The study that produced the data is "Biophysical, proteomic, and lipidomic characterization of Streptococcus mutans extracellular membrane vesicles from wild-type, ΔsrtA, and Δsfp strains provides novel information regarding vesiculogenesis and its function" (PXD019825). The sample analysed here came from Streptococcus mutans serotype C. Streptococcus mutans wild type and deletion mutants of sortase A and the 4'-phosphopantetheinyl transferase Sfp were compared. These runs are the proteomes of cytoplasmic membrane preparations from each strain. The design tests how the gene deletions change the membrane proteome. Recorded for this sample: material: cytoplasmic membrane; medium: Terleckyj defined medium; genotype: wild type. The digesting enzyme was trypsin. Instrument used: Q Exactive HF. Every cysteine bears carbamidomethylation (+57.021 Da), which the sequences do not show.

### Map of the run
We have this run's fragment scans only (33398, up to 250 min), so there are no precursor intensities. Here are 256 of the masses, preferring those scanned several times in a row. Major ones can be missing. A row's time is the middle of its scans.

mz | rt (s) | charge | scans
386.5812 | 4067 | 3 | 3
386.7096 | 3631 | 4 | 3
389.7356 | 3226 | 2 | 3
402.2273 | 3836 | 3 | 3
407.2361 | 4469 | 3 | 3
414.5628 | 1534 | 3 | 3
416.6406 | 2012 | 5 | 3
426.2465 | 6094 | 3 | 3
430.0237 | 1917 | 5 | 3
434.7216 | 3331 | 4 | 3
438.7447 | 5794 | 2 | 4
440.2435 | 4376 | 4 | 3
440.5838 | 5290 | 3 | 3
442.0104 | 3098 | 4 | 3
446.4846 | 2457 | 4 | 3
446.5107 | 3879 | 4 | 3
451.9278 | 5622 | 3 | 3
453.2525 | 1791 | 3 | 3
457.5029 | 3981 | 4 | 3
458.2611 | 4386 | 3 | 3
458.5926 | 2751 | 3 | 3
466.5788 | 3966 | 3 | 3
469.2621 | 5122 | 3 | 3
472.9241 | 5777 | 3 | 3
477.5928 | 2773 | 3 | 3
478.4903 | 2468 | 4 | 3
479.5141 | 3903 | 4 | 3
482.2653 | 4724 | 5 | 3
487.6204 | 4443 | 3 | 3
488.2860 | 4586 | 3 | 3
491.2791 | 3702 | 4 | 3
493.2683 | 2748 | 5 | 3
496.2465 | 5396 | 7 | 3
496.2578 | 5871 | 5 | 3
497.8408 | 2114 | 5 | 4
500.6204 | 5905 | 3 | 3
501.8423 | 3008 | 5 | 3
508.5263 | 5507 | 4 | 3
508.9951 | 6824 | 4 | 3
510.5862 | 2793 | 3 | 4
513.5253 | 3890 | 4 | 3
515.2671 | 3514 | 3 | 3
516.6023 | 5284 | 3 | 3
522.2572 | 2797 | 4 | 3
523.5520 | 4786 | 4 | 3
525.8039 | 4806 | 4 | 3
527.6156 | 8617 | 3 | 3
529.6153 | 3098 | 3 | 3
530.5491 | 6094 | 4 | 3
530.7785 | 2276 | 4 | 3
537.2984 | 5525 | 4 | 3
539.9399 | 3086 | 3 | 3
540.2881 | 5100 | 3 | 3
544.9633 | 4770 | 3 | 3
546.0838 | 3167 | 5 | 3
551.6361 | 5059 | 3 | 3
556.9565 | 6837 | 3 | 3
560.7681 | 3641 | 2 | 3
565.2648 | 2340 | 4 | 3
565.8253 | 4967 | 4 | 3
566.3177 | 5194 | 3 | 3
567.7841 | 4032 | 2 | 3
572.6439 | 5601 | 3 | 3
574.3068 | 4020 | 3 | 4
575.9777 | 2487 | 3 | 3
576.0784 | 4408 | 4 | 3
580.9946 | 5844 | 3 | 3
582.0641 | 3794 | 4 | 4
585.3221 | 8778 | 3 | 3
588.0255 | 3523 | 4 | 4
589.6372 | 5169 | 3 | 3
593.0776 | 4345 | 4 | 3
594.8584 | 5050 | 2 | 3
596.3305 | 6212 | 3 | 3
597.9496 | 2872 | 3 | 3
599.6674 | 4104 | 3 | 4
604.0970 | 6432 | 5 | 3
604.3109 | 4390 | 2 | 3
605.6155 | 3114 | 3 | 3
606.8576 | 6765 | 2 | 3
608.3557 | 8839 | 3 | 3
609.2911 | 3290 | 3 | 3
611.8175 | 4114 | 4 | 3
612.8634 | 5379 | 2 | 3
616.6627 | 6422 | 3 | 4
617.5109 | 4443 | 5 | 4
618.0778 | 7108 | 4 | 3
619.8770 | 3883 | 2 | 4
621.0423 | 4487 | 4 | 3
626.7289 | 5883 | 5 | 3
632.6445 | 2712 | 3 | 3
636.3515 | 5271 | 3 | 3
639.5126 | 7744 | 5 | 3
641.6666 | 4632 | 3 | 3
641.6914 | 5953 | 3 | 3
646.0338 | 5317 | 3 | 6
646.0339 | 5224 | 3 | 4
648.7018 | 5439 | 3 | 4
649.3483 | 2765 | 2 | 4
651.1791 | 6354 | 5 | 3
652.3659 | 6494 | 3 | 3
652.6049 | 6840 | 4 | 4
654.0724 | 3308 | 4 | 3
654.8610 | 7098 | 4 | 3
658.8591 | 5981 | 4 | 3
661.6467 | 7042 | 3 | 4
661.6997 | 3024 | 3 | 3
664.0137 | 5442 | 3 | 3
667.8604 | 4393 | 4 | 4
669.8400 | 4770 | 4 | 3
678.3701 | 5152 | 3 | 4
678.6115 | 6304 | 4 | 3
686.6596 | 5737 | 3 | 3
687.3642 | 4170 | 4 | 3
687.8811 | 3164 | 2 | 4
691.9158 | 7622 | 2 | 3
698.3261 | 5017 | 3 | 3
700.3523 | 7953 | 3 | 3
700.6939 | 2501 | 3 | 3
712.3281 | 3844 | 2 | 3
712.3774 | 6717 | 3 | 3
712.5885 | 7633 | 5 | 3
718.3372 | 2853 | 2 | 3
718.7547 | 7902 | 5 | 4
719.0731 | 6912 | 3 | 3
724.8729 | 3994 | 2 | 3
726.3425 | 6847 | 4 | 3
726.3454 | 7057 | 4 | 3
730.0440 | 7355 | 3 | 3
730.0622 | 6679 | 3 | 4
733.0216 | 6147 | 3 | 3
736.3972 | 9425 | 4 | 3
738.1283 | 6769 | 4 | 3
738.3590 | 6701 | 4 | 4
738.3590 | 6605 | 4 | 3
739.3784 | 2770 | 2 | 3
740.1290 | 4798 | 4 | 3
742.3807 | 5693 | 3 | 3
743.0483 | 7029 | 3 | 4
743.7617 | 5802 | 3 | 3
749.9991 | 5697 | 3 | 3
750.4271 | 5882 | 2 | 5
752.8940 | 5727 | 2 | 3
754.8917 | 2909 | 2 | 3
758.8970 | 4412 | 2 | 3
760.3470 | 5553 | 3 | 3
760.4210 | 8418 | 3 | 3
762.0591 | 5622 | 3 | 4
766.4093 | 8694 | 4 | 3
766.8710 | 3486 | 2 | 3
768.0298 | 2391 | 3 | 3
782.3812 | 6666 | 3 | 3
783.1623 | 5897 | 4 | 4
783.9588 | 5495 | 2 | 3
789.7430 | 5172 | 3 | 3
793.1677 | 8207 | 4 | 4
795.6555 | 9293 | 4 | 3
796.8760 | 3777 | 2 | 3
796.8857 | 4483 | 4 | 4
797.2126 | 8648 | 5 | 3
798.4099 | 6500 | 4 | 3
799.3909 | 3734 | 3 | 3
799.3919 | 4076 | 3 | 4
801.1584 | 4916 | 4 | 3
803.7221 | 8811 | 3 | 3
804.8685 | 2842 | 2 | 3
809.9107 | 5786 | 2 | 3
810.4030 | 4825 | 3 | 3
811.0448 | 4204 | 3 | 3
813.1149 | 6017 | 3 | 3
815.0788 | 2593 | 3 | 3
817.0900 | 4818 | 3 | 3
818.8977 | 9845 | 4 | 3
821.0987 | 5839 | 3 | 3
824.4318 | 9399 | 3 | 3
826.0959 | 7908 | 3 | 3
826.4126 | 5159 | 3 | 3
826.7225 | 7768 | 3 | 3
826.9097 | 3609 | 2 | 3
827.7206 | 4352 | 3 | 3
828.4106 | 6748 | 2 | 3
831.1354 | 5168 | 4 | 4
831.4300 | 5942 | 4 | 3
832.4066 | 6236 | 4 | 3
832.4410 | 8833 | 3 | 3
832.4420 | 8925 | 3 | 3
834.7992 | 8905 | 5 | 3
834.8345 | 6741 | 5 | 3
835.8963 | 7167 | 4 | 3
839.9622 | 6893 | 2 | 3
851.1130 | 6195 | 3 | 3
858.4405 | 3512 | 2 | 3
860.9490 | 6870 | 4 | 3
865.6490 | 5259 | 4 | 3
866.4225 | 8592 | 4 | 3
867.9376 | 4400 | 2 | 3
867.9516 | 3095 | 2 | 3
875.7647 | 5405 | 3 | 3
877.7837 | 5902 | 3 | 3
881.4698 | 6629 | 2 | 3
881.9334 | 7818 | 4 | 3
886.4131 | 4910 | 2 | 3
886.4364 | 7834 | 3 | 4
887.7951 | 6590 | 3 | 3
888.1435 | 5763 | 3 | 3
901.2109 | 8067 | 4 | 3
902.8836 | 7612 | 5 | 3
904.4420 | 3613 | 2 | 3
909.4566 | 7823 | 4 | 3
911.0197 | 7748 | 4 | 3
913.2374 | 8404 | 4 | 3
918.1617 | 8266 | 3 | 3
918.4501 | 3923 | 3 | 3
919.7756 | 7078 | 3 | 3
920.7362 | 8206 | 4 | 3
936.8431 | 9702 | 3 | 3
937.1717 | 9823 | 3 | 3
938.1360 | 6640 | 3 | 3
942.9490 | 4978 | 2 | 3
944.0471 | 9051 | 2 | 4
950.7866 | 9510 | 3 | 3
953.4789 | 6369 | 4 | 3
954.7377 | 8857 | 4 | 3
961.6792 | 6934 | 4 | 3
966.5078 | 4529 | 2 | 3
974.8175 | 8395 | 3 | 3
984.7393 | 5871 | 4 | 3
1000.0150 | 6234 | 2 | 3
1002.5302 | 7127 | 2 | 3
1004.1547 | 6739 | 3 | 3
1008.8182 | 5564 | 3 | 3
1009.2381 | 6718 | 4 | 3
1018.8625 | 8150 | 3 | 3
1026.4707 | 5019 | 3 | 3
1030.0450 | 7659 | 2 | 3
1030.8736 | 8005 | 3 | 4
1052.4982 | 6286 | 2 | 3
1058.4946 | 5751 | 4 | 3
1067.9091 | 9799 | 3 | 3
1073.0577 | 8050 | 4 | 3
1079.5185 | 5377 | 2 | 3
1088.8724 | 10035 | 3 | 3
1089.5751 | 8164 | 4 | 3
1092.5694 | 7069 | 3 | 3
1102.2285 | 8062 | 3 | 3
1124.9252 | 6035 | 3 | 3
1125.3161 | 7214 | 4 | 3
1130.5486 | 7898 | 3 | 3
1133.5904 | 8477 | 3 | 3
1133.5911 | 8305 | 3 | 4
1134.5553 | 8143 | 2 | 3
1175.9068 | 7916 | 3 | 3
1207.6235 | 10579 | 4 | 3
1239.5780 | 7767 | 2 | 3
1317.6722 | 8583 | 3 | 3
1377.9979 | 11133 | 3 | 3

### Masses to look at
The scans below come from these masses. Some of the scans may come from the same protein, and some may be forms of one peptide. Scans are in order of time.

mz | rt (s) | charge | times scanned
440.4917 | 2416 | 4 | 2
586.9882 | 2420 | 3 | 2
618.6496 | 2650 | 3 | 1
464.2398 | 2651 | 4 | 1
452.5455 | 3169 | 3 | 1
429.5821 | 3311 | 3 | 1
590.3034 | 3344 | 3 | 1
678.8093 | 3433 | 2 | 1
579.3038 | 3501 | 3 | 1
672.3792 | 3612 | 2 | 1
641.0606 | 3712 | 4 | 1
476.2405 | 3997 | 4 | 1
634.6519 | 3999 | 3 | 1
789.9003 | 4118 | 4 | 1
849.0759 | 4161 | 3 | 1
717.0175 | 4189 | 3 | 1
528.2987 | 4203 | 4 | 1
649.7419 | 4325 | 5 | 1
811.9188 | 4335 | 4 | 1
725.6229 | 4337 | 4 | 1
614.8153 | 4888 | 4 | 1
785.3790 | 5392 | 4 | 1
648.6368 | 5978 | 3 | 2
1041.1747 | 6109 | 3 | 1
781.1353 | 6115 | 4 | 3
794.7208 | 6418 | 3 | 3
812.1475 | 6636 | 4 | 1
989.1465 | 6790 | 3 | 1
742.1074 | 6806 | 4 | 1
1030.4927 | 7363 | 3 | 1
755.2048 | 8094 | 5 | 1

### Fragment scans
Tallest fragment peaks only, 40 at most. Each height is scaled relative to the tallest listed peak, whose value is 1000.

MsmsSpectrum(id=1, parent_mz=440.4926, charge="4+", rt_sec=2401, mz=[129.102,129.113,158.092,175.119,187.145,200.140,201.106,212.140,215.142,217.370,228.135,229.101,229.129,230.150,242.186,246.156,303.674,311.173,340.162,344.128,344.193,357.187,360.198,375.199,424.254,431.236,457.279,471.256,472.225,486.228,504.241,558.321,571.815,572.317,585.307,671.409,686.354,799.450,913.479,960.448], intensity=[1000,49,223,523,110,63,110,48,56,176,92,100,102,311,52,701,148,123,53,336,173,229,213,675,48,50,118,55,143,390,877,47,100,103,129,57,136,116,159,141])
Best match: TKNITLKPMDIEEAR
How sure: very high
Protein: Ribosome hibernation promoting factor (raiA, A0AAX1K1E3)
Interpreted peaks: 175.119 -> y1 +R | 246.156 -> y2 +A | 375.199 -> y3 +E | 504.241 -> y4 +E | 960.448 -> y8 | 230.150 -> b2 +TK | 344.193 -> b3 +N | 457.279 -> b4 +I | 558.321 -> b5 +T | 671.409 -> b6 +L | 571.815 -> b10 2+ | 158.092 -> y1-NH3 | 229.129 -> y2-NH3 | 357.187 -> y3-H2O | 486.228 -> y4-H2O | 212.140 -> b2-H2O | 200.140 -> internal NI-CO | 201.106 -> internal PM-CO | 228.135 -> internal NI | 229.101 -> internal PM | 242.186 -> internal LK | 344.128 -> internal PMD | 472.225 -> internal KPMD | 129.113 -> imm. R | 572.317 -> b10 2+ M+1

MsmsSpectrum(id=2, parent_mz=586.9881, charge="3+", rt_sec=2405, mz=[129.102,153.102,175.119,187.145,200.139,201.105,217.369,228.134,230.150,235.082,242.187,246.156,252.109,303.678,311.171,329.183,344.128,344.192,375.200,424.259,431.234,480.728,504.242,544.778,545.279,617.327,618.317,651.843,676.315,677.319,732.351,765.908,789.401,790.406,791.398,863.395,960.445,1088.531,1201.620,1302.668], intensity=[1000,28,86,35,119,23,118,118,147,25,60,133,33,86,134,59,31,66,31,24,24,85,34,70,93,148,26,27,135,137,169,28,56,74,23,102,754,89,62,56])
Same neutral mass as scan 1, in a different charge state and at about the same time. Recurring here: that scan's b2, b3, y1, y2, y3, y4 and y8.
Best match: TKNITLKPMDIEEAR
How sure: very high
Protein: Ribosome hibernation promoting factor (raiA, A0AAX1K1E3)
Interpreted peaks: 175.119 -> y1 +R | 246.156 -> y2 +A | 375.200 -> y3 +E | 504.242 -> y4 +E | 617.327 -> y5 +I | 732.351 -> y6 +D | 863.395 -> y7 +M | 960.445 -> y8 +P | 480.728 -> y8 2+ | 1088.531 -> y9 +K | 544.778 -> y9 2+ | 1201.620 -> y10 +L | 1302.668 -> y11 +T | 651.843 -> y11 2+ | 230.150 -> b2 +TK | 344.192 -> b3 +N | 200.139 -> internal NI-CO | 228.134 -> internal NI | 242.187 -> internal LK | 311.171 -> internal NIT-H2O | 329.183 -> internal NIT | 344.128 -> internal PMD | 545.279 -> y9 2+ M+1

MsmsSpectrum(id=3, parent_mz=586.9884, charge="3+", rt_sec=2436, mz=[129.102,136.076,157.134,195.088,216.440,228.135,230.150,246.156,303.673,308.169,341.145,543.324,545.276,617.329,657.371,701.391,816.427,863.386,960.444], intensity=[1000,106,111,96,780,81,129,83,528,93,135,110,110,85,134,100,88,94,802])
The same precursor as scan 2. Recurring here: scan 2's b2, y2, y5, y7 and y8.
Best match: TKNITLKPMDIEEAR
How sure: high
Protein: Ribosome hibernation promoting factor (raiA, A0AAX1K1E3)
Interpreted peaks: 246.156 -> y2 +AR | 617.329 -> y5 +IEE | 863.386 -> y7 +MD | 960.444 -> y8 +P | 230.150 -> b2 +TK

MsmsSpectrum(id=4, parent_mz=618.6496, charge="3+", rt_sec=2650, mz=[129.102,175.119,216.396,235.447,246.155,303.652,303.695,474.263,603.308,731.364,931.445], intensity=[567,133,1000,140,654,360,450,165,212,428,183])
Best match: KIEKYFNAEQELDAR
How sure: high
Protein: Ribosome hibernation promoting factor (raiA, A0AAX1K1E3)
Interpreted peaks: 175.119 -> y1 +R | 246.155 -> y2 +A | 474.263 -> y4 +LD | 603.308 -> y5 +E | 731.364 -> y6 +Q | 931.445 -> y8 +AE

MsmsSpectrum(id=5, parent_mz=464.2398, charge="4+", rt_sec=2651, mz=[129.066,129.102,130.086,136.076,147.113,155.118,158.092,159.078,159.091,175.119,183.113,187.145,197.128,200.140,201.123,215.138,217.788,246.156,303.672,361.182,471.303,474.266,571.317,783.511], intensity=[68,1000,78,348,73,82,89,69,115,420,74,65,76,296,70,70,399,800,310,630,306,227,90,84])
The same neutral mass as scan 4, in a different charge state and at about the same time. Recurring here: that scan's y1, y2 and y4.
Best match: KIEKYFNAEQELDAR
How sure: high
Protein: Ribosome hibernation promoting factor (raiA, A0AAX1K1E3)
Interpreted peaks: 175.119 -> y1 +R | 246.156 -> y2 +A | 361.182 -> y3 +D | 474.266 -> y4 +L | 158.092 -> y1-NH3 | 136.076 -> imm. Y

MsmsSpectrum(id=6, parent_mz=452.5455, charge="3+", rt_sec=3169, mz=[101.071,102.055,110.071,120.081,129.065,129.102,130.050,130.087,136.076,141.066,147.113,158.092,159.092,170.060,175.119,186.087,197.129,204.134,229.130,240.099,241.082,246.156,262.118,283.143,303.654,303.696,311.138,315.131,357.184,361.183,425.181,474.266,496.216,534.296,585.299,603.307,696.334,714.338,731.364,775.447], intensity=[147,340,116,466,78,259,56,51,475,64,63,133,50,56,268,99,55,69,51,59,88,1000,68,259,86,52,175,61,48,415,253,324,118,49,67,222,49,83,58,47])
Relative to scan 4, this peptide measures about 498.31 Da lighter. Shared peaks include scan 4's y1, y2, y4, y5 and y6.
Best match: YFNAEQELDAR
How sure: very high
Protein: Ribosome hibernation promoting factor (raiA, A0AAX1K1E3)
Interpreted peaks: 175.119 -> y1 +R | 246.156 -> y2 +A | 361.183 -> y3 +D | 474.266 -> y4 +L | 603.307 -> y5 +E | 731.364 -> y6 +Q | 311.138 -> b2 +YF | 425.181 -> b3 +N | 496.216 -> b4 +A | 158.092 -> y1-NH3 | 229.130 -> y2-NH3 | 585.299 -> y5-H2O | 714.338 -> y6-NH3 | 357.184 -> y6-H2O 2+ | 283.143 -> a2 | 186.087 -> internal NA | 262.118 -> internal FN | 315.131 -> internal NAE | 101.071 -> imm. Q | 102.055 -> imm. E | 120.081 -> imm. F | 136.076 -> imm. Y

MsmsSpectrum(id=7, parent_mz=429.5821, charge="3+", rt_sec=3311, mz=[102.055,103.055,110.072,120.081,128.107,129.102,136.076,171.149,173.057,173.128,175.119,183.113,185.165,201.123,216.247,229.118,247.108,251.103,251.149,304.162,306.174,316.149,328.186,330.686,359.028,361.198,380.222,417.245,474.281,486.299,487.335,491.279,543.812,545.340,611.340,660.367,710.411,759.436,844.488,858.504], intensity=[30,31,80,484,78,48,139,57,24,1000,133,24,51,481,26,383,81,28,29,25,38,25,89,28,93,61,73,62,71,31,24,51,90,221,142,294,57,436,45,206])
Best match: SIDLVVDKIER
How sure: very high
Protein: Ribosome hibernation promoting factor (raiA, A0AAX1K1E3)
Interpreted peaks: 175.119 -> y1 +R | 304.162 -> y2 +E | 417.245 -> y3 +I | 545.340 -> y4 +K | 660.367 -> y5 +D | 330.686 -> y5 2+ | 759.436 -> y6 +V | 380.222 -> y6 2+ | 858.504 -> y7 +V | 486.299 -> y8 2+ +L | 543.812 -> y9 2+ +D | 201.123 -> b2 +SI | 316.149 -> b3 +D | 183.113 -> b2-H2O | 173.128 -> a2 | 229.118 -> internal ID | 328.186 -> internal DLV | 102.055 -> imm. E

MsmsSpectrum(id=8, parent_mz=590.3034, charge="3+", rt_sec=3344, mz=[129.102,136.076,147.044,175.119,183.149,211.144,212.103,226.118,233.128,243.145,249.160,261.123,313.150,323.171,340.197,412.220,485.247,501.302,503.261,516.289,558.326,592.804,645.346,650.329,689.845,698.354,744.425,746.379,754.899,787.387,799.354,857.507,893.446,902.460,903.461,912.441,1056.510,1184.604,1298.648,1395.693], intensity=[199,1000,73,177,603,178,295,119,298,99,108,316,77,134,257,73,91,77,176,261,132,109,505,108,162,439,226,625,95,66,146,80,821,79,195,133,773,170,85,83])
Best match: YPLPNKYFTENQVR
How sure: very high
Protein: Acetate kinase (ackA, Q8DS57)
Interpreted peaks: 175.119 -> y1 +R | 516.289 -> y4 +NQV | 323.171 -> y5 2+ +E | 746.379 -> y6 +T | 893.446 -> y7 +F | 1056.510 -> y8 +Y | 1184.604 -> y9 +K | 592.804 -> y9 2+ | 1298.648 -> y10 +N | 1395.693 -> y11 +P | 698.354 -> y11 2+ | 754.899 -> y12 2+ +L | 261.123 -> b2 +YP | 689.845 -> y11-NH3 2+ | 503.261 -> b8-H2O 2+ | 233.128 -> a2 | 183.149 -> internal PL-CO | 211.144 -> internal PL | 212.103 -> internal PN | 243.145 -> internal NK | 340.197 -> internal PNK | 650.329 -> internal PNKYF | 136.076 -> imm. Y

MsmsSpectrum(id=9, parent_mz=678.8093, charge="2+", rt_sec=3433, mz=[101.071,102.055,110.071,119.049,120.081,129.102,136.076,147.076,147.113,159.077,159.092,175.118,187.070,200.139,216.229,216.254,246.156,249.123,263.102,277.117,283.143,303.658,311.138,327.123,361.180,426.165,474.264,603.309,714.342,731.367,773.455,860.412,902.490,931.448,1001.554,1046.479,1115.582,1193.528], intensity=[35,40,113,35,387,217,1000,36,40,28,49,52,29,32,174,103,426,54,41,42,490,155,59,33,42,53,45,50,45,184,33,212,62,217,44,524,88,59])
Against scan 6, this peptide measures about 0.99 Da heavier. The peaks in common include that scan's b2, y1, y2, y3, y4, y5 and y6. Shifted by that mass: scan 6's b3 to 426.165.
Best match: YFN[+0.9840]AEQELDAR
How sure: very high
Protein: Ribosome hibernation promoting factor (raiA, A0AAX1K1E3)
Interpreted peaks: 175.118 -> y1 +R | 246.156 -> y2 +A | 361.180 -> y3 +D | 474.264 -> y4 +L | 603.309 -> y5 +E | 731.367 -> y6 +Q | 860.412 -> y7 +E | 931.448 -> y8 +A | 1046.479 -> y9 +N[+0.9840] | 1193.528 -> y10 +F | 311.138 -> b2 +YF | 426.165 -> b3 +N[+0.9840] | 714.342 -> y6-NH3 | 283.143 -> a2 | 159.077 -> internal N[+0.9840]A-CO | 187.070 -> internal N[+0.9840]A | 263.102 -> internal FN[+0.9840] | 101.071 -> imm. Q | 102.055 -> imm. E | 120.081 -> imm. F | 136.076 -> imm. Y

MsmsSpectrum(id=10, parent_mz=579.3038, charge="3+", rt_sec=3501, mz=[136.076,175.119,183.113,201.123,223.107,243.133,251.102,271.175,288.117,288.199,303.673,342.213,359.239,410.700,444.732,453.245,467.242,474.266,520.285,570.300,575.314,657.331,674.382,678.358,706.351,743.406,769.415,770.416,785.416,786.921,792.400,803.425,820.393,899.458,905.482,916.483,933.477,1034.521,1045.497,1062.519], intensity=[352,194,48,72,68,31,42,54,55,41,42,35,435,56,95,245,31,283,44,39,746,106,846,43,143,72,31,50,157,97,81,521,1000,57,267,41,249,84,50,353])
Best match: YSIRGENIEVTDAIR
How sure: very high
Protein: Ribosome hibernation promoting factor (raiA, A0AAX1K1E3)
Interpreted peaks: 175.119 -> y1 +R | 288.199 -> y2 +I | 359.239 -> y3 +A | 474.266 -> y4 +D | 575.314 -> y5 +T | 674.382 -> y6 +V | 803.425 -> y7 +E | 743.406 -> y13 2+ | 786.921 -> y14 2+ +S | 251.102 -> b2 +YS | 520.285 -> b4 +IR | 706.351 -> b6 +GE | 820.393 -> b7 +N | 410.700 -> b7 2+ | 933.477 -> b8 +I | 467.242 -> b8 2+ | 1062.519 -> b9 +E | 271.175 -> y2-NH3 | 342.213 -> y3-NH3 | 785.416 -> y7-H2O | 1045.497 -> b9-NH3 | 223.107 -> a2 | 678.358 -> a6 | 792.400 -> a7 | 905.482 -> a8 | 1034.521 -> a9 | 183.113 -> internal SI-H2O | 201.123 -> internal SI | 243.133 -> internal IE | 288.117 -> internal TDA | 136.076 -> imm. Y

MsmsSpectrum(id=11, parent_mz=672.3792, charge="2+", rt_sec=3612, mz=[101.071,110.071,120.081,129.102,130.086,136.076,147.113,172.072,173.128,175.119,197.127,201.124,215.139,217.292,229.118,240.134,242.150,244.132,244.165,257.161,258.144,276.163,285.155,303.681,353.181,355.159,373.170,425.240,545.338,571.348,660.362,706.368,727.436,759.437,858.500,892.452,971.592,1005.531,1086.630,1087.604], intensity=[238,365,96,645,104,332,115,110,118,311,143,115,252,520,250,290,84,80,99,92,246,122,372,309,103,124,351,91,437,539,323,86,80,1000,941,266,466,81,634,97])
Compared with scan 7, this peptide measures about 57.02 Da heavier. The peaks in common include that scan's y1, y4, y5, y6 and y7. Moved by the same mass: that scan's b2 to 258.144 (b3 here), b3 to 373.170 (b4 here).
Best match: GSIDLVVDKIER
How sure: very high
Protein: Ribosome hibernation promoting factor (raiA, A0AAX1K1E3)
Interpreted peaks: 175.119 -> y1 +R | 545.338 -> y4 +KIE | 660.362 -> y5 +D | 759.437 -> y6 +V | 858.500 -> y7 +V | 971.592 -> y8 +L | 1086.630 -> y9 +D | 258.144 -> b3 +GSI | 373.170 -> b4 +D | 240.134 -> b3-H2O | 355.159 -> b4-H2O | 173.128 -> internal SI-CO | 201.124 -> internal SI | 229.118 -> internal ID

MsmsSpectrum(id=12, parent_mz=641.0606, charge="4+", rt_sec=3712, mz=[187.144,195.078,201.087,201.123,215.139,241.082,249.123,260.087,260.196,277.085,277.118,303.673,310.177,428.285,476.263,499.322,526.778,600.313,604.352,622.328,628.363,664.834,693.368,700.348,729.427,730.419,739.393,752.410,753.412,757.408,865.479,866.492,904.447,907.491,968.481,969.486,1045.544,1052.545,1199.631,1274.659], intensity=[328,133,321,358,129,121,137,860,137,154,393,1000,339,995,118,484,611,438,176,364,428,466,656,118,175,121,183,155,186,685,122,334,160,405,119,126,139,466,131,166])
Best match: KPAAHVFTAEFEAEEM[+15.9949]EEAPAIK
How sure: very high
Protein: Ribosome hibernation promoting factor (raiA, A0AAX1K1E3)
Interpreted peaks: 260.196 -> y2 +IK | 428.285 -> y4 +PA | 499.322 -> y5 +A | 628.363 -> y6 +E | 757.408 -> y7 +E | 904.447 -> y8 +M[+15.9949] | 604.352 -> b6 | 1052.545 -> b10 | 526.778 -> b10 2+ | 600.313 -> b11 2+ +F | 664.834 -> b12 2+ +E | 700.348 -> b13 2+ +A | 739.393 -> y7-H2O | 969.486 -> y9-CH4SO | 201.087 -> internal AE | 249.123 -> internal FT | 277.085 -> internal EM[+15.9949] | 277.118 -> internal EF | 476.263 -> internal PAAHV

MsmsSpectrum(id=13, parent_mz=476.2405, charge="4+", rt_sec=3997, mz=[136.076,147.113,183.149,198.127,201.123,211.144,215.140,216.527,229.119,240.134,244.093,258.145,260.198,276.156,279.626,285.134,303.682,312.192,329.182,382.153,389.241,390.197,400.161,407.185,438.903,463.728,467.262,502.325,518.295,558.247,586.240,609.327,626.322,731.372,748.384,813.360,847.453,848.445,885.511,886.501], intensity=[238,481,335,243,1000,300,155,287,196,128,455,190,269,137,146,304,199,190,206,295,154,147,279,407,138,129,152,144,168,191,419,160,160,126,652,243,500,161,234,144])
Best match: HFDWLGADIVTEKNEK
How sure: very high
Protein: Acetate kinase (ackA, Q8DS57)
Interpreted peaks: 147.113 -> y1 +K | 276.156 -> y2 +E | 390.197 -> y3 +N | 518.295 -> y4 +K | 748.384 -> y6 +TE | 847.453 -> y7 +V | 285.134 -> b2 +HF | 400.161 -> b3 +D | 586.240 -> b4 +W | 258.145 -> y2-H2O | 382.153 -> b3-H2O | 558.247 -> a4 | 244.093 -> internal GAD

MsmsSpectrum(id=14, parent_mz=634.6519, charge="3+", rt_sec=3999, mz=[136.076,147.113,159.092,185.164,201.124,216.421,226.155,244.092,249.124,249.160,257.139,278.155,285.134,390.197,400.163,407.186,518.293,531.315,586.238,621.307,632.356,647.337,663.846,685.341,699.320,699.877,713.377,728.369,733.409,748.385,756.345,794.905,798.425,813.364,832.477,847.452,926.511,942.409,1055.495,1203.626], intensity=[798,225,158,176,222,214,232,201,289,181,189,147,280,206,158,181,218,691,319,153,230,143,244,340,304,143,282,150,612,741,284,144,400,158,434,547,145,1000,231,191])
The same neutral mass as scan 13, in a different charge state and at about the same time. Shared peaks include scan 13's b2, b3, b4, y1, y3, y4, y6 and y7.
Best match: HFDWLGADIVTEKNEK
How sure: very high
Protein: Acetate kinase (ackA, Q8DS57)
Interpreted peaks: 147.113 -> y1 +K | 390.197 -> y3 +NE | 518.293 -> y4 +K | 647.337 -> y5 +E | 748.385 -> y6 +T | 847.452 -> y7 +V | 1203.626 -> y11 | 285.134 -> b2 +HF | 400.163 -> b3 +D | 586.238 -> b4 +W | 699.320 -> b5 +L | 756.345 -> b6 +G | 942.409 -> b8 +AD | 1055.495 -> b9 +I | 257.139 -> a2 | 201.124 -> internal VT | 244.092 -> internal NE | 159.092 -> imm. W
Likely interfering peptide: HRYVEIKDGDLVYIVTTPTVSK/4 at m/z 634.10, with 531.315 -> y5 | 632.356 -> y6 | 685.341 -> b5 | 733.409 -> y7 | 798.425 -> b6 | 832.477 -> y8

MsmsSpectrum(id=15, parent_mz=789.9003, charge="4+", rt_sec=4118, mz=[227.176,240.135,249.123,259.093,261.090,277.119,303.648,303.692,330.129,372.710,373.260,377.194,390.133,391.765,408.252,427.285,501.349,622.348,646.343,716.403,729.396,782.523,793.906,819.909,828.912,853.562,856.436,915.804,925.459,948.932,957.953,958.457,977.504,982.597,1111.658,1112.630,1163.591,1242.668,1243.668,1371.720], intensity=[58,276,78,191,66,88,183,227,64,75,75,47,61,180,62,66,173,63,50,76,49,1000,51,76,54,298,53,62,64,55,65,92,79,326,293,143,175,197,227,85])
Best match: EKKPAAHVFTAEFEAEEMEEAPAIKVVR
How sure: high
Protein: Ribosome hibernation promoting factor (raiA, A0AAX1K1E3)
Interpreted peaks: 373.260 -> y3 +VVR | 501.349 -> y4 +K | 782.523 -> y7 +PAI | 391.765 -> y7 2+ | 853.562 -> y8 +A | 427.285 -> y8 2+ | 982.597 -> y9 +E | 1111.658 -> y10 +E | 1242.668 -> y11 +M | 1371.720 -> y12 +E | 828.912 -> b15 2+ | 957.953 -> b17 2+ +EE | 240.135 -> b2-H2O | 372.710 -> b7-H2O 2+ | 646.343 -> b12-H2O 2+ | 819.909 -> b15-H2O 2+ | 249.123 -> internal FT | 259.093 -> internal EE | 261.090 -> internal EM | 277.119 -> internal EF | 330.129 -> internal EAE | 377.194 -> internal PAAH | 390.133 -> internal EEM | 958.457 -> b17 2+ M+1 | 1243.668 -> y11 M+1

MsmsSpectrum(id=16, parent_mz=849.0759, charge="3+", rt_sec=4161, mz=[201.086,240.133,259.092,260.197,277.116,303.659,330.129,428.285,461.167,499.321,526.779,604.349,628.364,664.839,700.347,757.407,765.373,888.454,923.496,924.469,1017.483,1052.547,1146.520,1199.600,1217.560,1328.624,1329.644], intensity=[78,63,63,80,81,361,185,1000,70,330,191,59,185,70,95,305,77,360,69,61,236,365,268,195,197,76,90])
Relative to scan 12, this peptide measures about 16.01 Da lighter. The peaks in common include scan 12's b10 2+, b12 2+, b13 2+, y2, y4, y5, y6 and y7. Shifted by that mass: that scan's y8 to 888.454.
Best match: KPAAHVFTAEFEAEEMEEAPAIK
How sure: high
Protein: Ribosome hibernation promoting factor (raiA, A0AAX1K1E3)
Interpreted peaks: 260.197 -> y2 +IK | 428.285 -> y4 +PA | 499.321 -> y5 +A | 628.364 -> y6 +E | 757.407 -> y7 +E | 888.454 -> y8 +M | 1017.483 -> y9 +E | 1146.520 -> y10 +E | 1217.560 -> y11 +A | 604.349 -> b6 | 923.496 -> b9 +FTA | 1052.547 -> b10 +E | 526.779 -> b10 2+ | 1199.600 -> b11 +F | 664.839 -> b12 2+ +E | 700.347 -> b13 2+ +A | 1328.624 -> y12-H2O | 201.086 -> internal AE | 240.133 -> internal PAA | 259.092 -> internal EE | 277.116 -> internal EF | 330.129 -> internal EAE | 461.167 -> internal AEEM

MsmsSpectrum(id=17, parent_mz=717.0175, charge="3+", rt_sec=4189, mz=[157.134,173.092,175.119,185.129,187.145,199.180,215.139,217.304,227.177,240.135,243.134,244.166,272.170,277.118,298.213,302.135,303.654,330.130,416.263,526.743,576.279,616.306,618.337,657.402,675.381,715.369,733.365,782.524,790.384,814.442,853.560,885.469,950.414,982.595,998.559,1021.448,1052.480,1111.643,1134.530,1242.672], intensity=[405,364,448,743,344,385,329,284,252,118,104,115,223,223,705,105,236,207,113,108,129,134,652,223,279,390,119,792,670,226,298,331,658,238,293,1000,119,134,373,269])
Compared with scan 15, this peptide measures about 1007.54 Da lighter. Shared peaks include that scan's y7, y8, y9, y10 and y11.
Best match: TAEFEAEEMEEAPAIKVVR
How sure: high
Protein: Ribosome hibernation promoting factor (raiA, A0AAX1K1E3)
Interpreted peaks: 175.119 -> y1 +R | 782.524 -> y7 | 853.560 -> y8 +A | 982.595 -> y9 +E | 1111.643 -> y10 +E | 1242.672 -> y11 +M | 173.092 -> b2 +TA | 302.135 -> b3 +E | 240.135 -> internal APA | 330.130 -> internal EAE

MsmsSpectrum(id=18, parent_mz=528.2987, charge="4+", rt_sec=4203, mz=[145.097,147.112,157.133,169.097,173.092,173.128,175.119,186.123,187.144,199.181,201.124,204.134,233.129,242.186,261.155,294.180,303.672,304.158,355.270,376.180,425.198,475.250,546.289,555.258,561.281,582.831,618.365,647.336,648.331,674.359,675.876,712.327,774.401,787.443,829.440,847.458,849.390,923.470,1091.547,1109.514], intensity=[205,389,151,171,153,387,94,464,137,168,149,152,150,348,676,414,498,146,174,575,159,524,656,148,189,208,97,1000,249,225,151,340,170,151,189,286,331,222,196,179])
Best match: LKLITVHMGNGVSLTAVDGGK
How sure: very high
Protein: Acetate kinase (ackA, Q8DS57)
Interpreted peaks: 147.112 -> y1 +K | 204.134 -> y2 +G | 261.155 -> y3 +G | 376.180 -> y4 +D | 475.250 -> y5 +V | 546.289 -> y6 +A | 647.336 -> y7 +T | 847.458 -> y9 +SL | 242.186 -> b2 +LK | 355.270 -> b3 +L | 582.831 -> b11 2+ | 675.876 -> b13 2+ +VS | 186.123 -> y2-H2O | 829.440 -> y9-H2O | 145.097 -> internal TA-CO | 173.092 -> internal TA | 173.128 -> internal TV-CO | 201.124 -> internal TV | 425.198 -> internal VHMG

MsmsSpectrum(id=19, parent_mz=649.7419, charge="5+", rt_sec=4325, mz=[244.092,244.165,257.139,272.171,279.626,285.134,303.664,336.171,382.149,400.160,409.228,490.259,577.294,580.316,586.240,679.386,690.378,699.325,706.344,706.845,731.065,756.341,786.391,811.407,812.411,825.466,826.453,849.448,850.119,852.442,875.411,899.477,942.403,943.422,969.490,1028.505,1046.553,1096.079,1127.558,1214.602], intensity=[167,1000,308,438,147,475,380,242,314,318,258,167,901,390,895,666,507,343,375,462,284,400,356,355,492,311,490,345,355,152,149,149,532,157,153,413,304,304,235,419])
Relative to scan 14, the neutral mass is about 1342.74 Da heavier. Shared peaks include that scan's b2, b3, b4, b5, b6 and b8.
Best match: HFDWLGADIVTEKNEKRPVYGVISSNAAK
How sure: high
Protein: Acetate kinase (ackA, Q8DS57)
Interpreted peaks: 490.259 -> y5 | 577.294 -> y6 +S | 690.378 -> y7 +I | 849.448 -> y24 3+ | 285.134 -> b2 +HF | 400.160 -> b3 +D | 586.240 -> b4 +W | 699.325 -> b5 +L | 756.341 -> b6 +G | 942.403 -> b8 +AD | 852.442 -> b22 3+ | 382.149 -> b3-H2O | 257.139 -> a2 | 244.092 -> internal GAD

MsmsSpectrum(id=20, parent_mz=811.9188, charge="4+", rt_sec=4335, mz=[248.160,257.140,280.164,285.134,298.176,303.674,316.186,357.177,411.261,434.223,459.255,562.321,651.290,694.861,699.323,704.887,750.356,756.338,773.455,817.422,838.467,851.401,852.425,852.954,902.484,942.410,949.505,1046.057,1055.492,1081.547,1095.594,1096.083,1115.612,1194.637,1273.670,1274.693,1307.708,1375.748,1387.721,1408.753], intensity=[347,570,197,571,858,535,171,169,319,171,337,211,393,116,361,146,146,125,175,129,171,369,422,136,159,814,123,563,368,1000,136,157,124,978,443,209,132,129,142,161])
Same neutral mass as scan 19, in a different charge state and at about the same time. Shared peaks include that scan's b2, b5, b6, b8 and b22 3+.
Best match: HFDWLGADIVTEKNEKRPVYGVISSNAAK
How sure: high
Protein: Acetate kinase (ackA, Q8DS57)
Interpreted peaks: 1046.057 -> y19 2+ | 1095.594 -> y20 2+ +V | 1273.670 -> y24 2+ | 285.134 -> b2 +HF | 699.323 -> b5 +DWL | 756.338 -> b6 +G | 942.410 -> b8 +AD | 1055.492 -> b9 +I | 852.425 -> b22 3+ | 257.140 -> a2 | 357.177 -> internal LGAD

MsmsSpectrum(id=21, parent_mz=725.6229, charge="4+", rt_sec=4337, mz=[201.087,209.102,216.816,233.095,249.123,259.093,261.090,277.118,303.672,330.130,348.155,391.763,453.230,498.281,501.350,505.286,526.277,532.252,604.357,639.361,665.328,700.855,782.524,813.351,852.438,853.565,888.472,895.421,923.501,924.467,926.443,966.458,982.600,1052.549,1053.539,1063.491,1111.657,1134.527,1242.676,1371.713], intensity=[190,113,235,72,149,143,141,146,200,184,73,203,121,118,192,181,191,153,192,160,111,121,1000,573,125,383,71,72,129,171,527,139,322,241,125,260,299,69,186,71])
Against scan 15, the neutral mass is about 257.11 Da lighter. Recurring here: that scan's y4, y7, y7 2+, y8, y9, y10, y11 and y12.
Best match: KPAAHVFTAEFEAEEMEEAPAIKVVR
How sure: high
Protein: Ribosome hibernation promoting factor (raiA, A0AAX1K1E3)
Interpreted peaks: 501.350 -> y4 | 782.524 -> y7 +PAI | 391.763 -> y7 2+ | 853.565 -> y8 +A | 982.600 -> y9 +E | 1111.657 -> y10 +E | 1242.676 -> y11 +M | 1371.713 -> y12 +E | 924.467 -> y16 2+ | 505.286 -> b5 | 604.357 -> b6 +V | 923.501 -> b9 +FTA | 1052.549 -> b10 +E | 1134.527 -> b21-H2O 2+ | 201.087 -> internal AE | 209.102 -> internal AH | 233.095 -> internal EM-CO | 249.123 -> internal FT | 259.093 -> internal EE | 261.090 -> internal EM | 277.118 -> internal EF | 330.130 -> internal EAE | 348.155 -> internal AEF
Likely interfering peptide: FGLAHISTGDMFR/2 at m/z 726.36, with 526.277 -> b5 | 639.361 -> b6 | 813.351 -> y7 | 926.443 -> y8 | 1063.491 -> y9

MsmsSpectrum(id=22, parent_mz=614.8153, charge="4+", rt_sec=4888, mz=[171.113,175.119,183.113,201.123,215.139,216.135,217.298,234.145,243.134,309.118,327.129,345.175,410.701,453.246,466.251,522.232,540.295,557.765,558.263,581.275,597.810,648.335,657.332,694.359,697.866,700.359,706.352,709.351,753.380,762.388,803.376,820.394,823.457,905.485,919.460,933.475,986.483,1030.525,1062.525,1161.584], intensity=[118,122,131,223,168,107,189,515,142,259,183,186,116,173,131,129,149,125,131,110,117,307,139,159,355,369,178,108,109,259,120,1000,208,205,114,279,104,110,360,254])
Relative to scan 10, the neutral mass is about 720.34 Da heavier. Shared peaks include scan 10's b6, b7, b7 2+, b8 and b9.
Best match: YSIRGENIEVTDAIRNYVESK
How sure: high
Protein: Ribosome hibernation promoting factor (raiA, A0AAX1K1E3)
Interpreted peaks: 234.145 -> y2 +SK | 540.295 -> y9 2+ | 597.810 -> y10 2+ +D | 648.335 -> y11 2+ +T | 697.866 -> y12 2+ +V | 762.388 -> y13 2+ +E | 706.352 -> b6 | 820.394 -> b7 +N | 410.701 -> b7 2+ | 933.475 -> b8 +I | 1062.525 -> b9 +E | 1161.584 -> b10 +V | 216.135 -> y2-H2O | 345.175 -> y3-H2O | 753.380 -> y13-H2O 2+ | 905.485 -> a8 | 183.113 -> internal SI-H2O | 201.123 -> internal SI | 215.139 -> internal IE-CO | 243.134 -> internal IE

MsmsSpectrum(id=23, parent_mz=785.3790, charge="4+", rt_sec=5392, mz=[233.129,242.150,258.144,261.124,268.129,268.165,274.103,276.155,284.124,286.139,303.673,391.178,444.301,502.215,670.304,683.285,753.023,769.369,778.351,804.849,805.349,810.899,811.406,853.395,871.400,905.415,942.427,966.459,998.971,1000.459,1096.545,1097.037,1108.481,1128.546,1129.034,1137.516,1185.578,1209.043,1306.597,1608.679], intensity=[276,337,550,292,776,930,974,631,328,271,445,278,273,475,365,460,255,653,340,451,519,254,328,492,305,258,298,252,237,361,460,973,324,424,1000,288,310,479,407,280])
Best match: TGDLDPAVIPYLM[+15.9949]DN[+0.9840]TEDFKTPEDIRR
How sure: moderate
Protein: Acetate kinase (ackA, Q8DS57), if the peptide is right
Interpreted peaks: 444.301 -> y3 +IRR | 811.406 -> y13 2+ | 942.427 -> y15 2+ +M[+15.9949]D | 998.971 -> y16 2+ +L | 1129.034 -> y18 2+ +PY | 753.023 -> y18 3+ | 1185.578 -> y19 2+ +I | 274.103 -> b3 +TGD | 502.215 -> b5 +LD | 670.304 -> b7 +PA | 769.369 -> b8 +V | 268.165 -> internal PAV | 284.124 -> internal DPA | 286.139 -> internal GDL

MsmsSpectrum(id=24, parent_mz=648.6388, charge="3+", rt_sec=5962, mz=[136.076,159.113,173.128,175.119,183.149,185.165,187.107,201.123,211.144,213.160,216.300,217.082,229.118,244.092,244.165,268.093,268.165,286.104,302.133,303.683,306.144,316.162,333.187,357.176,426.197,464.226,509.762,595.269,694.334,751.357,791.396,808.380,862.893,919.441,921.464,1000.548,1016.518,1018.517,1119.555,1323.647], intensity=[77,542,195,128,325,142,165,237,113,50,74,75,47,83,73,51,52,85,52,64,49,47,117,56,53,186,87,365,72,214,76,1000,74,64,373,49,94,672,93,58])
Best match: SVDTSMGFTPLGGVMMGTR
How sure: very high
Protein: Acetate kinase (ackA, Q8DS57)
Interpreted peaks: 175.119 -> y1 +R | 333.187 -> y3 +GT | 464.226 -> y4 +M | 595.269 -> y5 +M | 694.334 -> y6 +V | 751.357 -> y7 +G | 808.380 -> y8 +G | 921.464 -> y9 +L | 1018.517 -> y10 +P | 509.762 -> y10 2+ | 1119.555 -> y11 +T | 1323.647 -> y13 +GF | 187.107 -> b2 +SV | 302.133 -> b3 +D | 316.162 -> y3-NH3 | 159.113 -> a2 | 183.149 -> internal PL-CO | 211.144 -> internal PL | 217.082 -> internal DT | 268.165 -> internal PLG | 306.144 -> internal GFT

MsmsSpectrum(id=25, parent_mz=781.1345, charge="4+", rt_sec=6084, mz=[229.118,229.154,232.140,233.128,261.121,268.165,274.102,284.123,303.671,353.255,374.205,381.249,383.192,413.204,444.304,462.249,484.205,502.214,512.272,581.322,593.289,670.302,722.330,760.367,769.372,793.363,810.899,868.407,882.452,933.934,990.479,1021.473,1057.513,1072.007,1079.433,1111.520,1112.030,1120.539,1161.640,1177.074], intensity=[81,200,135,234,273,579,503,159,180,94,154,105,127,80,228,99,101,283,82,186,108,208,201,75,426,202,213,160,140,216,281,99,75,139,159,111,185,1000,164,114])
Best match: TGDLDPAVIPYLMDNTEDFKTPEDIRR
How sure: high
Protein: Acetate kinase (ackA, Q8DS57)
Interpreted peaks: 444.304 -> y3 +IRR | 1161.640 -> y9 | 581.322 -> y9 2+ | 810.899 -> y13 2+ | 868.407 -> y14 2+ +D | 933.934 -> y15 2+ +M | 990.479 -> y16 2+ +L | 1072.007 -> y17 2+ +Y | 1120.539 -> y18 2+ +P | 1177.074 -> y19 2+ +I | 274.102 -> b3 +TGD | 502.214 -> b5 +LD | 670.302 -> b7 +PA | 769.372 -> b8 +V | 882.452 -> b9 +I | 1111.520 -> y18-H2O 2+ | 1112.030 -> y18-NH3 2+ | 484.205 -> b5-H2O | 229.118 -> internal DL | 233.128 -> internal PY-CO | 261.121 -> internal PY | 268.165 -> internal PAV | 284.123 -> internal DPA | 374.205 -> internal IPY | 381.249 -> internal PAVI | 383.192 -> internal DPAV

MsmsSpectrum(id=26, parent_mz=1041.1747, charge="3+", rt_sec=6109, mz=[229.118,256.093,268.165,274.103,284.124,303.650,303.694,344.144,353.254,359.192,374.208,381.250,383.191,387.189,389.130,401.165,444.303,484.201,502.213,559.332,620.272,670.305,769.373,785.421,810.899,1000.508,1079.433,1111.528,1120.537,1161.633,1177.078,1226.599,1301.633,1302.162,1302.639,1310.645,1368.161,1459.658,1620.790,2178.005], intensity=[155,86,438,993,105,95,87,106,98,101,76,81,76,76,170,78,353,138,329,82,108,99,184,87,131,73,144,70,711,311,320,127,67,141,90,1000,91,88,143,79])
Same neutral mass as scan 25, at another charge and at about the same time. Recurring here: that scan's b5, b7, b8, y3, y9, y13 2+, y18 2+ and y19 2+.
Best match: TGDLDPAVIPYLMDNTEDFKTPEDIRR
How sure: high
Protein: Acetate kinase (ackA, Q8DS57)
Interpreted peaks: 444.303 -> y3 +IRR | 559.332 -> y4 +D | 785.421 -> y6 +PE | 1161.633 -> y9 +FKT | 1620.790 -> y13 | 810.899 -> y13 2+ | 1120.537 -> y18 2+ | 1177.078 -> y19 2+ +I | 1226.599 -> y20 2+ +V | 1310.645 -> y22 2+ +PA | 1368.161 -> y23 2+ +D | 274.103 -> b3 +TGD | 387.189 -> b4 +L | 502.213 -> b5 +D | 670.305 -> b7 +PA | 769.373 -> b8 +V | 1111.528 -> y18-H2O 2+ | 1301.633 -> y22-H2O 2+ | 1302.162 -> y22-NH3 2+ | 256.093 -> b3-H2O | 484.201 -> b5-H2O | 359.192 -> a4 | 229.118 -> internal DL | 268.165 -> internal PAV | 284.124 -> internal DPA | 344.144 -> internal DLD | 374.208 -> internal IPY | 381.250 -> internal PAVI | 383.191 -> internal DPAV | 401.165 -> internal GDLD | 620.272 -> internal PYLMD

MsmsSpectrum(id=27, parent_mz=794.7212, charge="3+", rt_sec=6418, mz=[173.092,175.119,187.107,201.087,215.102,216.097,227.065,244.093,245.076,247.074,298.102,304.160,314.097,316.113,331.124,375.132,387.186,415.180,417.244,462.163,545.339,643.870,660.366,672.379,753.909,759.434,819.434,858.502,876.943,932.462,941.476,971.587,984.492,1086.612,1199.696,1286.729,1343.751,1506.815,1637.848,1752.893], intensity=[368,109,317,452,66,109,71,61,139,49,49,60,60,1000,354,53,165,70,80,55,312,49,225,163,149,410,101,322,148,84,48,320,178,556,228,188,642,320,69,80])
Compared with scan 11, the neutral mass is about 1038.40 Da heavier. Shared peaks include scan 11's y1, y4, y5, y6, y7, y8 and y9.
Best match: AEDVSQDMYGSIDLVVDKIER
How sure: very high
Protein: Ribosome hibernation promoting factor (raiA, A0AAX1K1E3)
Interpreted peaks: 175.119 -> y1 +R | 304.160 -> y2 +E | 417.244 -> y3 +I | 545.339 -> y4 +K | 660.366 -> y5 +D | 759.434 -> y6 +V | 858.502 -> y7 +V | 971.587 -> y8 +L | 1086.612 -> y9 +D | 1199.696 -> y10 +I | 1286.729 -> y11 +S | 643.870 -> y11 2+ | 1343.751 -> y12 +G | 672.379 -> y12 2+ | 1506.815 -> y13 +Y | 753.909 -> y13 2+ | 1637.848 -> y14 +M | 819.434 -> y14 2+ | 1752.893 -> y15 +D | 876.943 -> y15 2+ | 984.492 -> y17 2+ +SQ | 201.087 -> b2 +AE | 316.113 -> b3 +D | 415.180 -> b4 +V | 932.462 -> y16-NH3 2+ | 298.102 -> b3-H2O | 173.092 -> a2 | 387.186 -> a4 | 187.107 -> internal VS | 215.102 -> internal DV | 216.097 -> internal SQ | 227.065 -> internal ED-H2O | 244.093 -> internal QD | 245.076 -> internal ED | 247.074 -> internal DM | 331.124 -> internal SQD | 375.132 -> internal QDM | 462.163 -> internal SQDM

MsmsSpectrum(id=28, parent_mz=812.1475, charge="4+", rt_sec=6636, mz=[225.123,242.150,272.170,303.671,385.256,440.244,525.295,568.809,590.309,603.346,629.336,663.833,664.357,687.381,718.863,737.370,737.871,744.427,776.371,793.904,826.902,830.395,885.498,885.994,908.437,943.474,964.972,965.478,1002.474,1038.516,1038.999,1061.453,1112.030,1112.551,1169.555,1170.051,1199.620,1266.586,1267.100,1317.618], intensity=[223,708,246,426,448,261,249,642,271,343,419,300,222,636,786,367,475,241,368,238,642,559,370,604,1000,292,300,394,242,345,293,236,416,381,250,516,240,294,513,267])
Best match: LQMDLLGHDFFIYTDANDNTTNVLYRR
How sure: high
Protein: Ribosome hibernation promoting factor (raiA, A0AAX1K1E3)
Interpreted peaks: 568.809 -> y9 2+ | 718.863 -> y12 2+ +AND | 776.371 -> y13 2+ +D | 826.902 -> y14 2+ +T | 908.437 -> y15 2+ +Y | 964.972 -> y16 2+ +I | 1038.516 -> y17 2+ +F | 1112.030 -> y18 2+ +F | 1169.555 -> y19 2+ +D | 1266.586 -> y21 2+ +GH | 242.150 -> b2 +LQ | 1317.618 -> b11 | 225.123 -> b2-NH3 | 965.478 -> y16 2+ M+1 | 1170.051 -> y19 2+ M+1

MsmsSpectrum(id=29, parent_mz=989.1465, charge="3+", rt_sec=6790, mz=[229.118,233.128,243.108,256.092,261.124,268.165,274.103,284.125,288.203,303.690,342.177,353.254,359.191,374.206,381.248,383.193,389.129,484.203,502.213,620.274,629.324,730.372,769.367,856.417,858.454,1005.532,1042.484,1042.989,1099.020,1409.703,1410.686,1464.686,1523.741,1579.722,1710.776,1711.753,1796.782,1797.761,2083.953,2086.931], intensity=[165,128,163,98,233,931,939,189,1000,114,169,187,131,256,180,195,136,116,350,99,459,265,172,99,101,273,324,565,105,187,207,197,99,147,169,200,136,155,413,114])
Compared with scan 26, this peptide measures about 156.08 Da lighter. The peaks in common include scan 26's b3, b5 and b8. Moved by the same mass, divided by the ion's charge: that scan's y6 to 629.324 (y5 here), y9 to 1005.532 (y8 here), y13 to 1464.686 (y12 here), y18 2+ to 1042.484 (y17 2+ here), y19 2+ to 1099.020 (y18 2+ here).
Best match: TGDLDPAVIPYLMDNTEDFKTPEDIR
How sure: high
Protein: Acetate kinase (ackA, Q8DS57)
Interpreted peaks: 288.203 -> y2 +IR | 629.324 -> y5 +PED | 730.372 -> y6 +T | 1005.532 -> y8 +FK | 1464.686 -> y12 | 1579.722 -> y13 +D | 1710.776 -> y14 +M | 2083.953 -> y17 +PYL | 1042.484 -> y17 2+ | 1099.020 -> y18 2+ +I | 274.103 -> b3 +TGD | 502.213 -> b5 +LD | 769.367 -> b8 +PAV | 256.092 -> b3-H2O | 484.203 -> b5-H2O | 229.118 -> internal DL | 233.128 -> internal PY-CO | 261.124 -> internal PY | 268.165 -> internal PAV | 284.125 -> internal DPA | 374.206 -> internal IPY | 381.248 -> internal PAVI | 383.193 -> internal DPAV | 620.274 -> internal PYLMD | 1042.989 -> y17 2+ M+1

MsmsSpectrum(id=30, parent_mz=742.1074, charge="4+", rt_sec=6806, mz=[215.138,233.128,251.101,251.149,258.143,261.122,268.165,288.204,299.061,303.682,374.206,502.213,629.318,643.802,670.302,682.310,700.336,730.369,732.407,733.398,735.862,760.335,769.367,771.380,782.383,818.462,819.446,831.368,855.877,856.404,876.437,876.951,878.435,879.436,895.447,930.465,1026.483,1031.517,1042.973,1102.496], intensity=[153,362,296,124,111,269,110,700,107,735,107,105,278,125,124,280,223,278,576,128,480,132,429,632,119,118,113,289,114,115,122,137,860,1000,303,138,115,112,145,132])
Same neutral mass as scan 29, in a different charge state and at about the same time. The peaks in common include that scan's b5, b8, y2, y5 and y6.
Best match: TGDLDPAVIPYLMDNTEDFKTPEDIR
How sure: high
Protein: Acetate kinase (ackA, Q8DS57)
Interpreted peaks: 288.204 -> y2 +IR | 629.318 -> y5 +PED | 730.369 -> y6 +T | 855.877 -> y14 2+ | 502.213 -> b5 | 670.302 -> b7 +PA | 769.367 -> b8 +V

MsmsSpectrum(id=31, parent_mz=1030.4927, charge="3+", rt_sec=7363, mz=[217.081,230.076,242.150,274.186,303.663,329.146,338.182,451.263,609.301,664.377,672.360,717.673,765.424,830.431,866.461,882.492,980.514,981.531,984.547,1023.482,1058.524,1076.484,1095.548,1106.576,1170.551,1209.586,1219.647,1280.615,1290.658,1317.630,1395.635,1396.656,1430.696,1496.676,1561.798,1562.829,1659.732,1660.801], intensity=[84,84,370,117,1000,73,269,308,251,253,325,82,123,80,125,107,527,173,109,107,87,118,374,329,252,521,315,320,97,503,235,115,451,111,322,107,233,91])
Best match: LQMDLLGHDFFIYTDANDNTTNVLYR
How sure: very high
Protein: Ribosome hibernation promoting factor (raiA, A0AAX1K1E3)
Interpreted peaks: 338.182 -> y2 +YR | 451.263 -> y3 +L | 664.377 -> y5 +NV | 765.424 -> y6 +T | 866.461 -> y7 +T | 980.514 -> y8 +N | 1095.548 -> y9 +D | 1209.586 -> y10 +N | 1280.615 -> y11 +A | 1395.635 -> y12 +D | 1496.676 -> y13 +T | 1659.732 -> y14 +Y | 242.150 -> b2 +LQ | 1023.482 -> b9 | 1170.551 -> b10 +F | 1317.630 -> b11 +F | 1430.696 -> b12 +I | 217.081 -> internal TD | 230.076 -> internal ND

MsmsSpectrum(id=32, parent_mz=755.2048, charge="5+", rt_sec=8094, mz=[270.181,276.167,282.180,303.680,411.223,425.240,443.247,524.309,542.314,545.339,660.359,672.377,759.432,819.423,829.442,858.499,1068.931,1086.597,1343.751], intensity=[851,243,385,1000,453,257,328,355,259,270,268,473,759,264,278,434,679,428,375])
Best match: VEVTIPLAPVTLRAEDVSQDMYGSIDLVVDKIER as its M+1 isotope
How sure: low
Protein: Ribosome hibernation promoting factor (raiA, A0AAX1K1E3), if the peptide is right
Interpreted peaks: 545.339 -> y4 | 660.359 -> y5 +D | 759.432 -> y6 +V | 858.499 -> y7 +V | 1086.597 -> y9 +DL | 1343.751 -> y12 +GSI | 672.377 -> y12 2+ | 819.423 -> y14 2+ +MY | 542.314 -> b5 | 411.223 -> b4-H2O | 524.309 -> b5-H2O | 282.180 -> internal PLA | 443.247 -> internal EVTI

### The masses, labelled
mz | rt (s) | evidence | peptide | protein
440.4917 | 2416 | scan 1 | TKNITLKPMDIEEAR | raiA
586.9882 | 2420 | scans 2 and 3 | TKNITLKPMDIEEAR | raiA
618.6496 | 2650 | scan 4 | KIEKYFNAEQELDAR | raiA
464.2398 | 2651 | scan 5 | KIEKYFNAEQELDAR | raiA
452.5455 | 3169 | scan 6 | YFNAEQELDAR | raiA
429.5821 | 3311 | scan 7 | SIDLVVDKIER | raiA
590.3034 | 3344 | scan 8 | YPLPNKYFTENQVR | ackA
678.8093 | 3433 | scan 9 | YFN[+0.9840]AEQELDAR | raiA
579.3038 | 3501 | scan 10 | YSIRGENIEVTDAIR | raiA
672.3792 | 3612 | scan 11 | GSIDLVVDKIER | raiA
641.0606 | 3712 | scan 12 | KPAAHVFTAEFEAEEM[+15.9949]EEAPAIK | raiA
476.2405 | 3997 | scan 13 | HFDWLGADIVTEKNEK | ackA
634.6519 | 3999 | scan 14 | HFDWLGADIVTEKNEK | ackA
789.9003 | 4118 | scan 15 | EKKPAAHVFTAEFEAEEMEEAPAIKVVR | raiA
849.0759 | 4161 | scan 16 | KPAAHVFTAEFEAEEMEEAPAIK | raiA
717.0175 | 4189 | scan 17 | TAEFEAEEMEEAPAIKVVR | raiA
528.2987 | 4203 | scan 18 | LKLITVHMGNGVSLTAVDGGK | ackA
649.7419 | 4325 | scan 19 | HFDWLGADIVTEKNEKRPVYGVISSNAAK | ackA
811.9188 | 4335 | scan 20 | HFDWLGADIVTEKNEKRPVYGVISSNAAK | ackA
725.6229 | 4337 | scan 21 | KPAAHVFTAEFEAEEMEEAPAIKVVR | raiA
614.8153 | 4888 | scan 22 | YSIRGENIEVTDAIRNYVESK | raiA
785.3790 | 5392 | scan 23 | TGDLDPAVIPYLM[+15.9949]DN[+0.9840]TEDFKTPEDIRR (uncertain) | ackA, if the peptide is right
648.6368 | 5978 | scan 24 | SVDTSMGFTPLGGVMMGTR | ackA
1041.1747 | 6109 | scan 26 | TGDLDPAVIPYLMDNTEDFKTPEDIRR | ackA
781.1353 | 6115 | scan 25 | TGDLDPAVIPYLMDNTEDFKTPEDIRR | ackA
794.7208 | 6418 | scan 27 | AEDVSQDMYGSIDLVVDKIER | raiA
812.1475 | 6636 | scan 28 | LQMDLLGHDFFIYTDANDNTTNVLYRR | raiA
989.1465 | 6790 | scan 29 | TGDLDPAVIPYLMDNTEDFKTPEDIR | ackA
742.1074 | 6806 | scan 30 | TGDLDPAVIPYLMDNTEDFKTPEDIR | ackA
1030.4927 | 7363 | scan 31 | LQMDLLGHDFFIYTDANDNTTNVLYR | raiA
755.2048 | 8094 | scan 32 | VEVTIPLAPVTLRAEDVSQDMYGSIDLVVDKIER as its M+1 isotope (uncertain) | raiA, if the peptide is right

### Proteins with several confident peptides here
- Scans 1, 2, 3, 4, 5, 6, 7, 9, 10, 11, 12, 15, 16, 17, 21, 22, 27, 28 and 31: 14 peptides of Ribosome hibernation promoting factor (raiA, A0AAX1K1E3). These scans cover residues 4-24, 27-41, 67-87 and 102-171 of its 182 residues. Scan 32 may belong here too.
- Scans 8, 13, 14, 18, 19, 20, 24, 25, 26, 29 and 30: 7 peptides of Acetate kinase (ackA, Q8DS57). These scans cover residues 161-174, 201-267 and 347-375 of its 399 residues. Scan 23 may belong here too.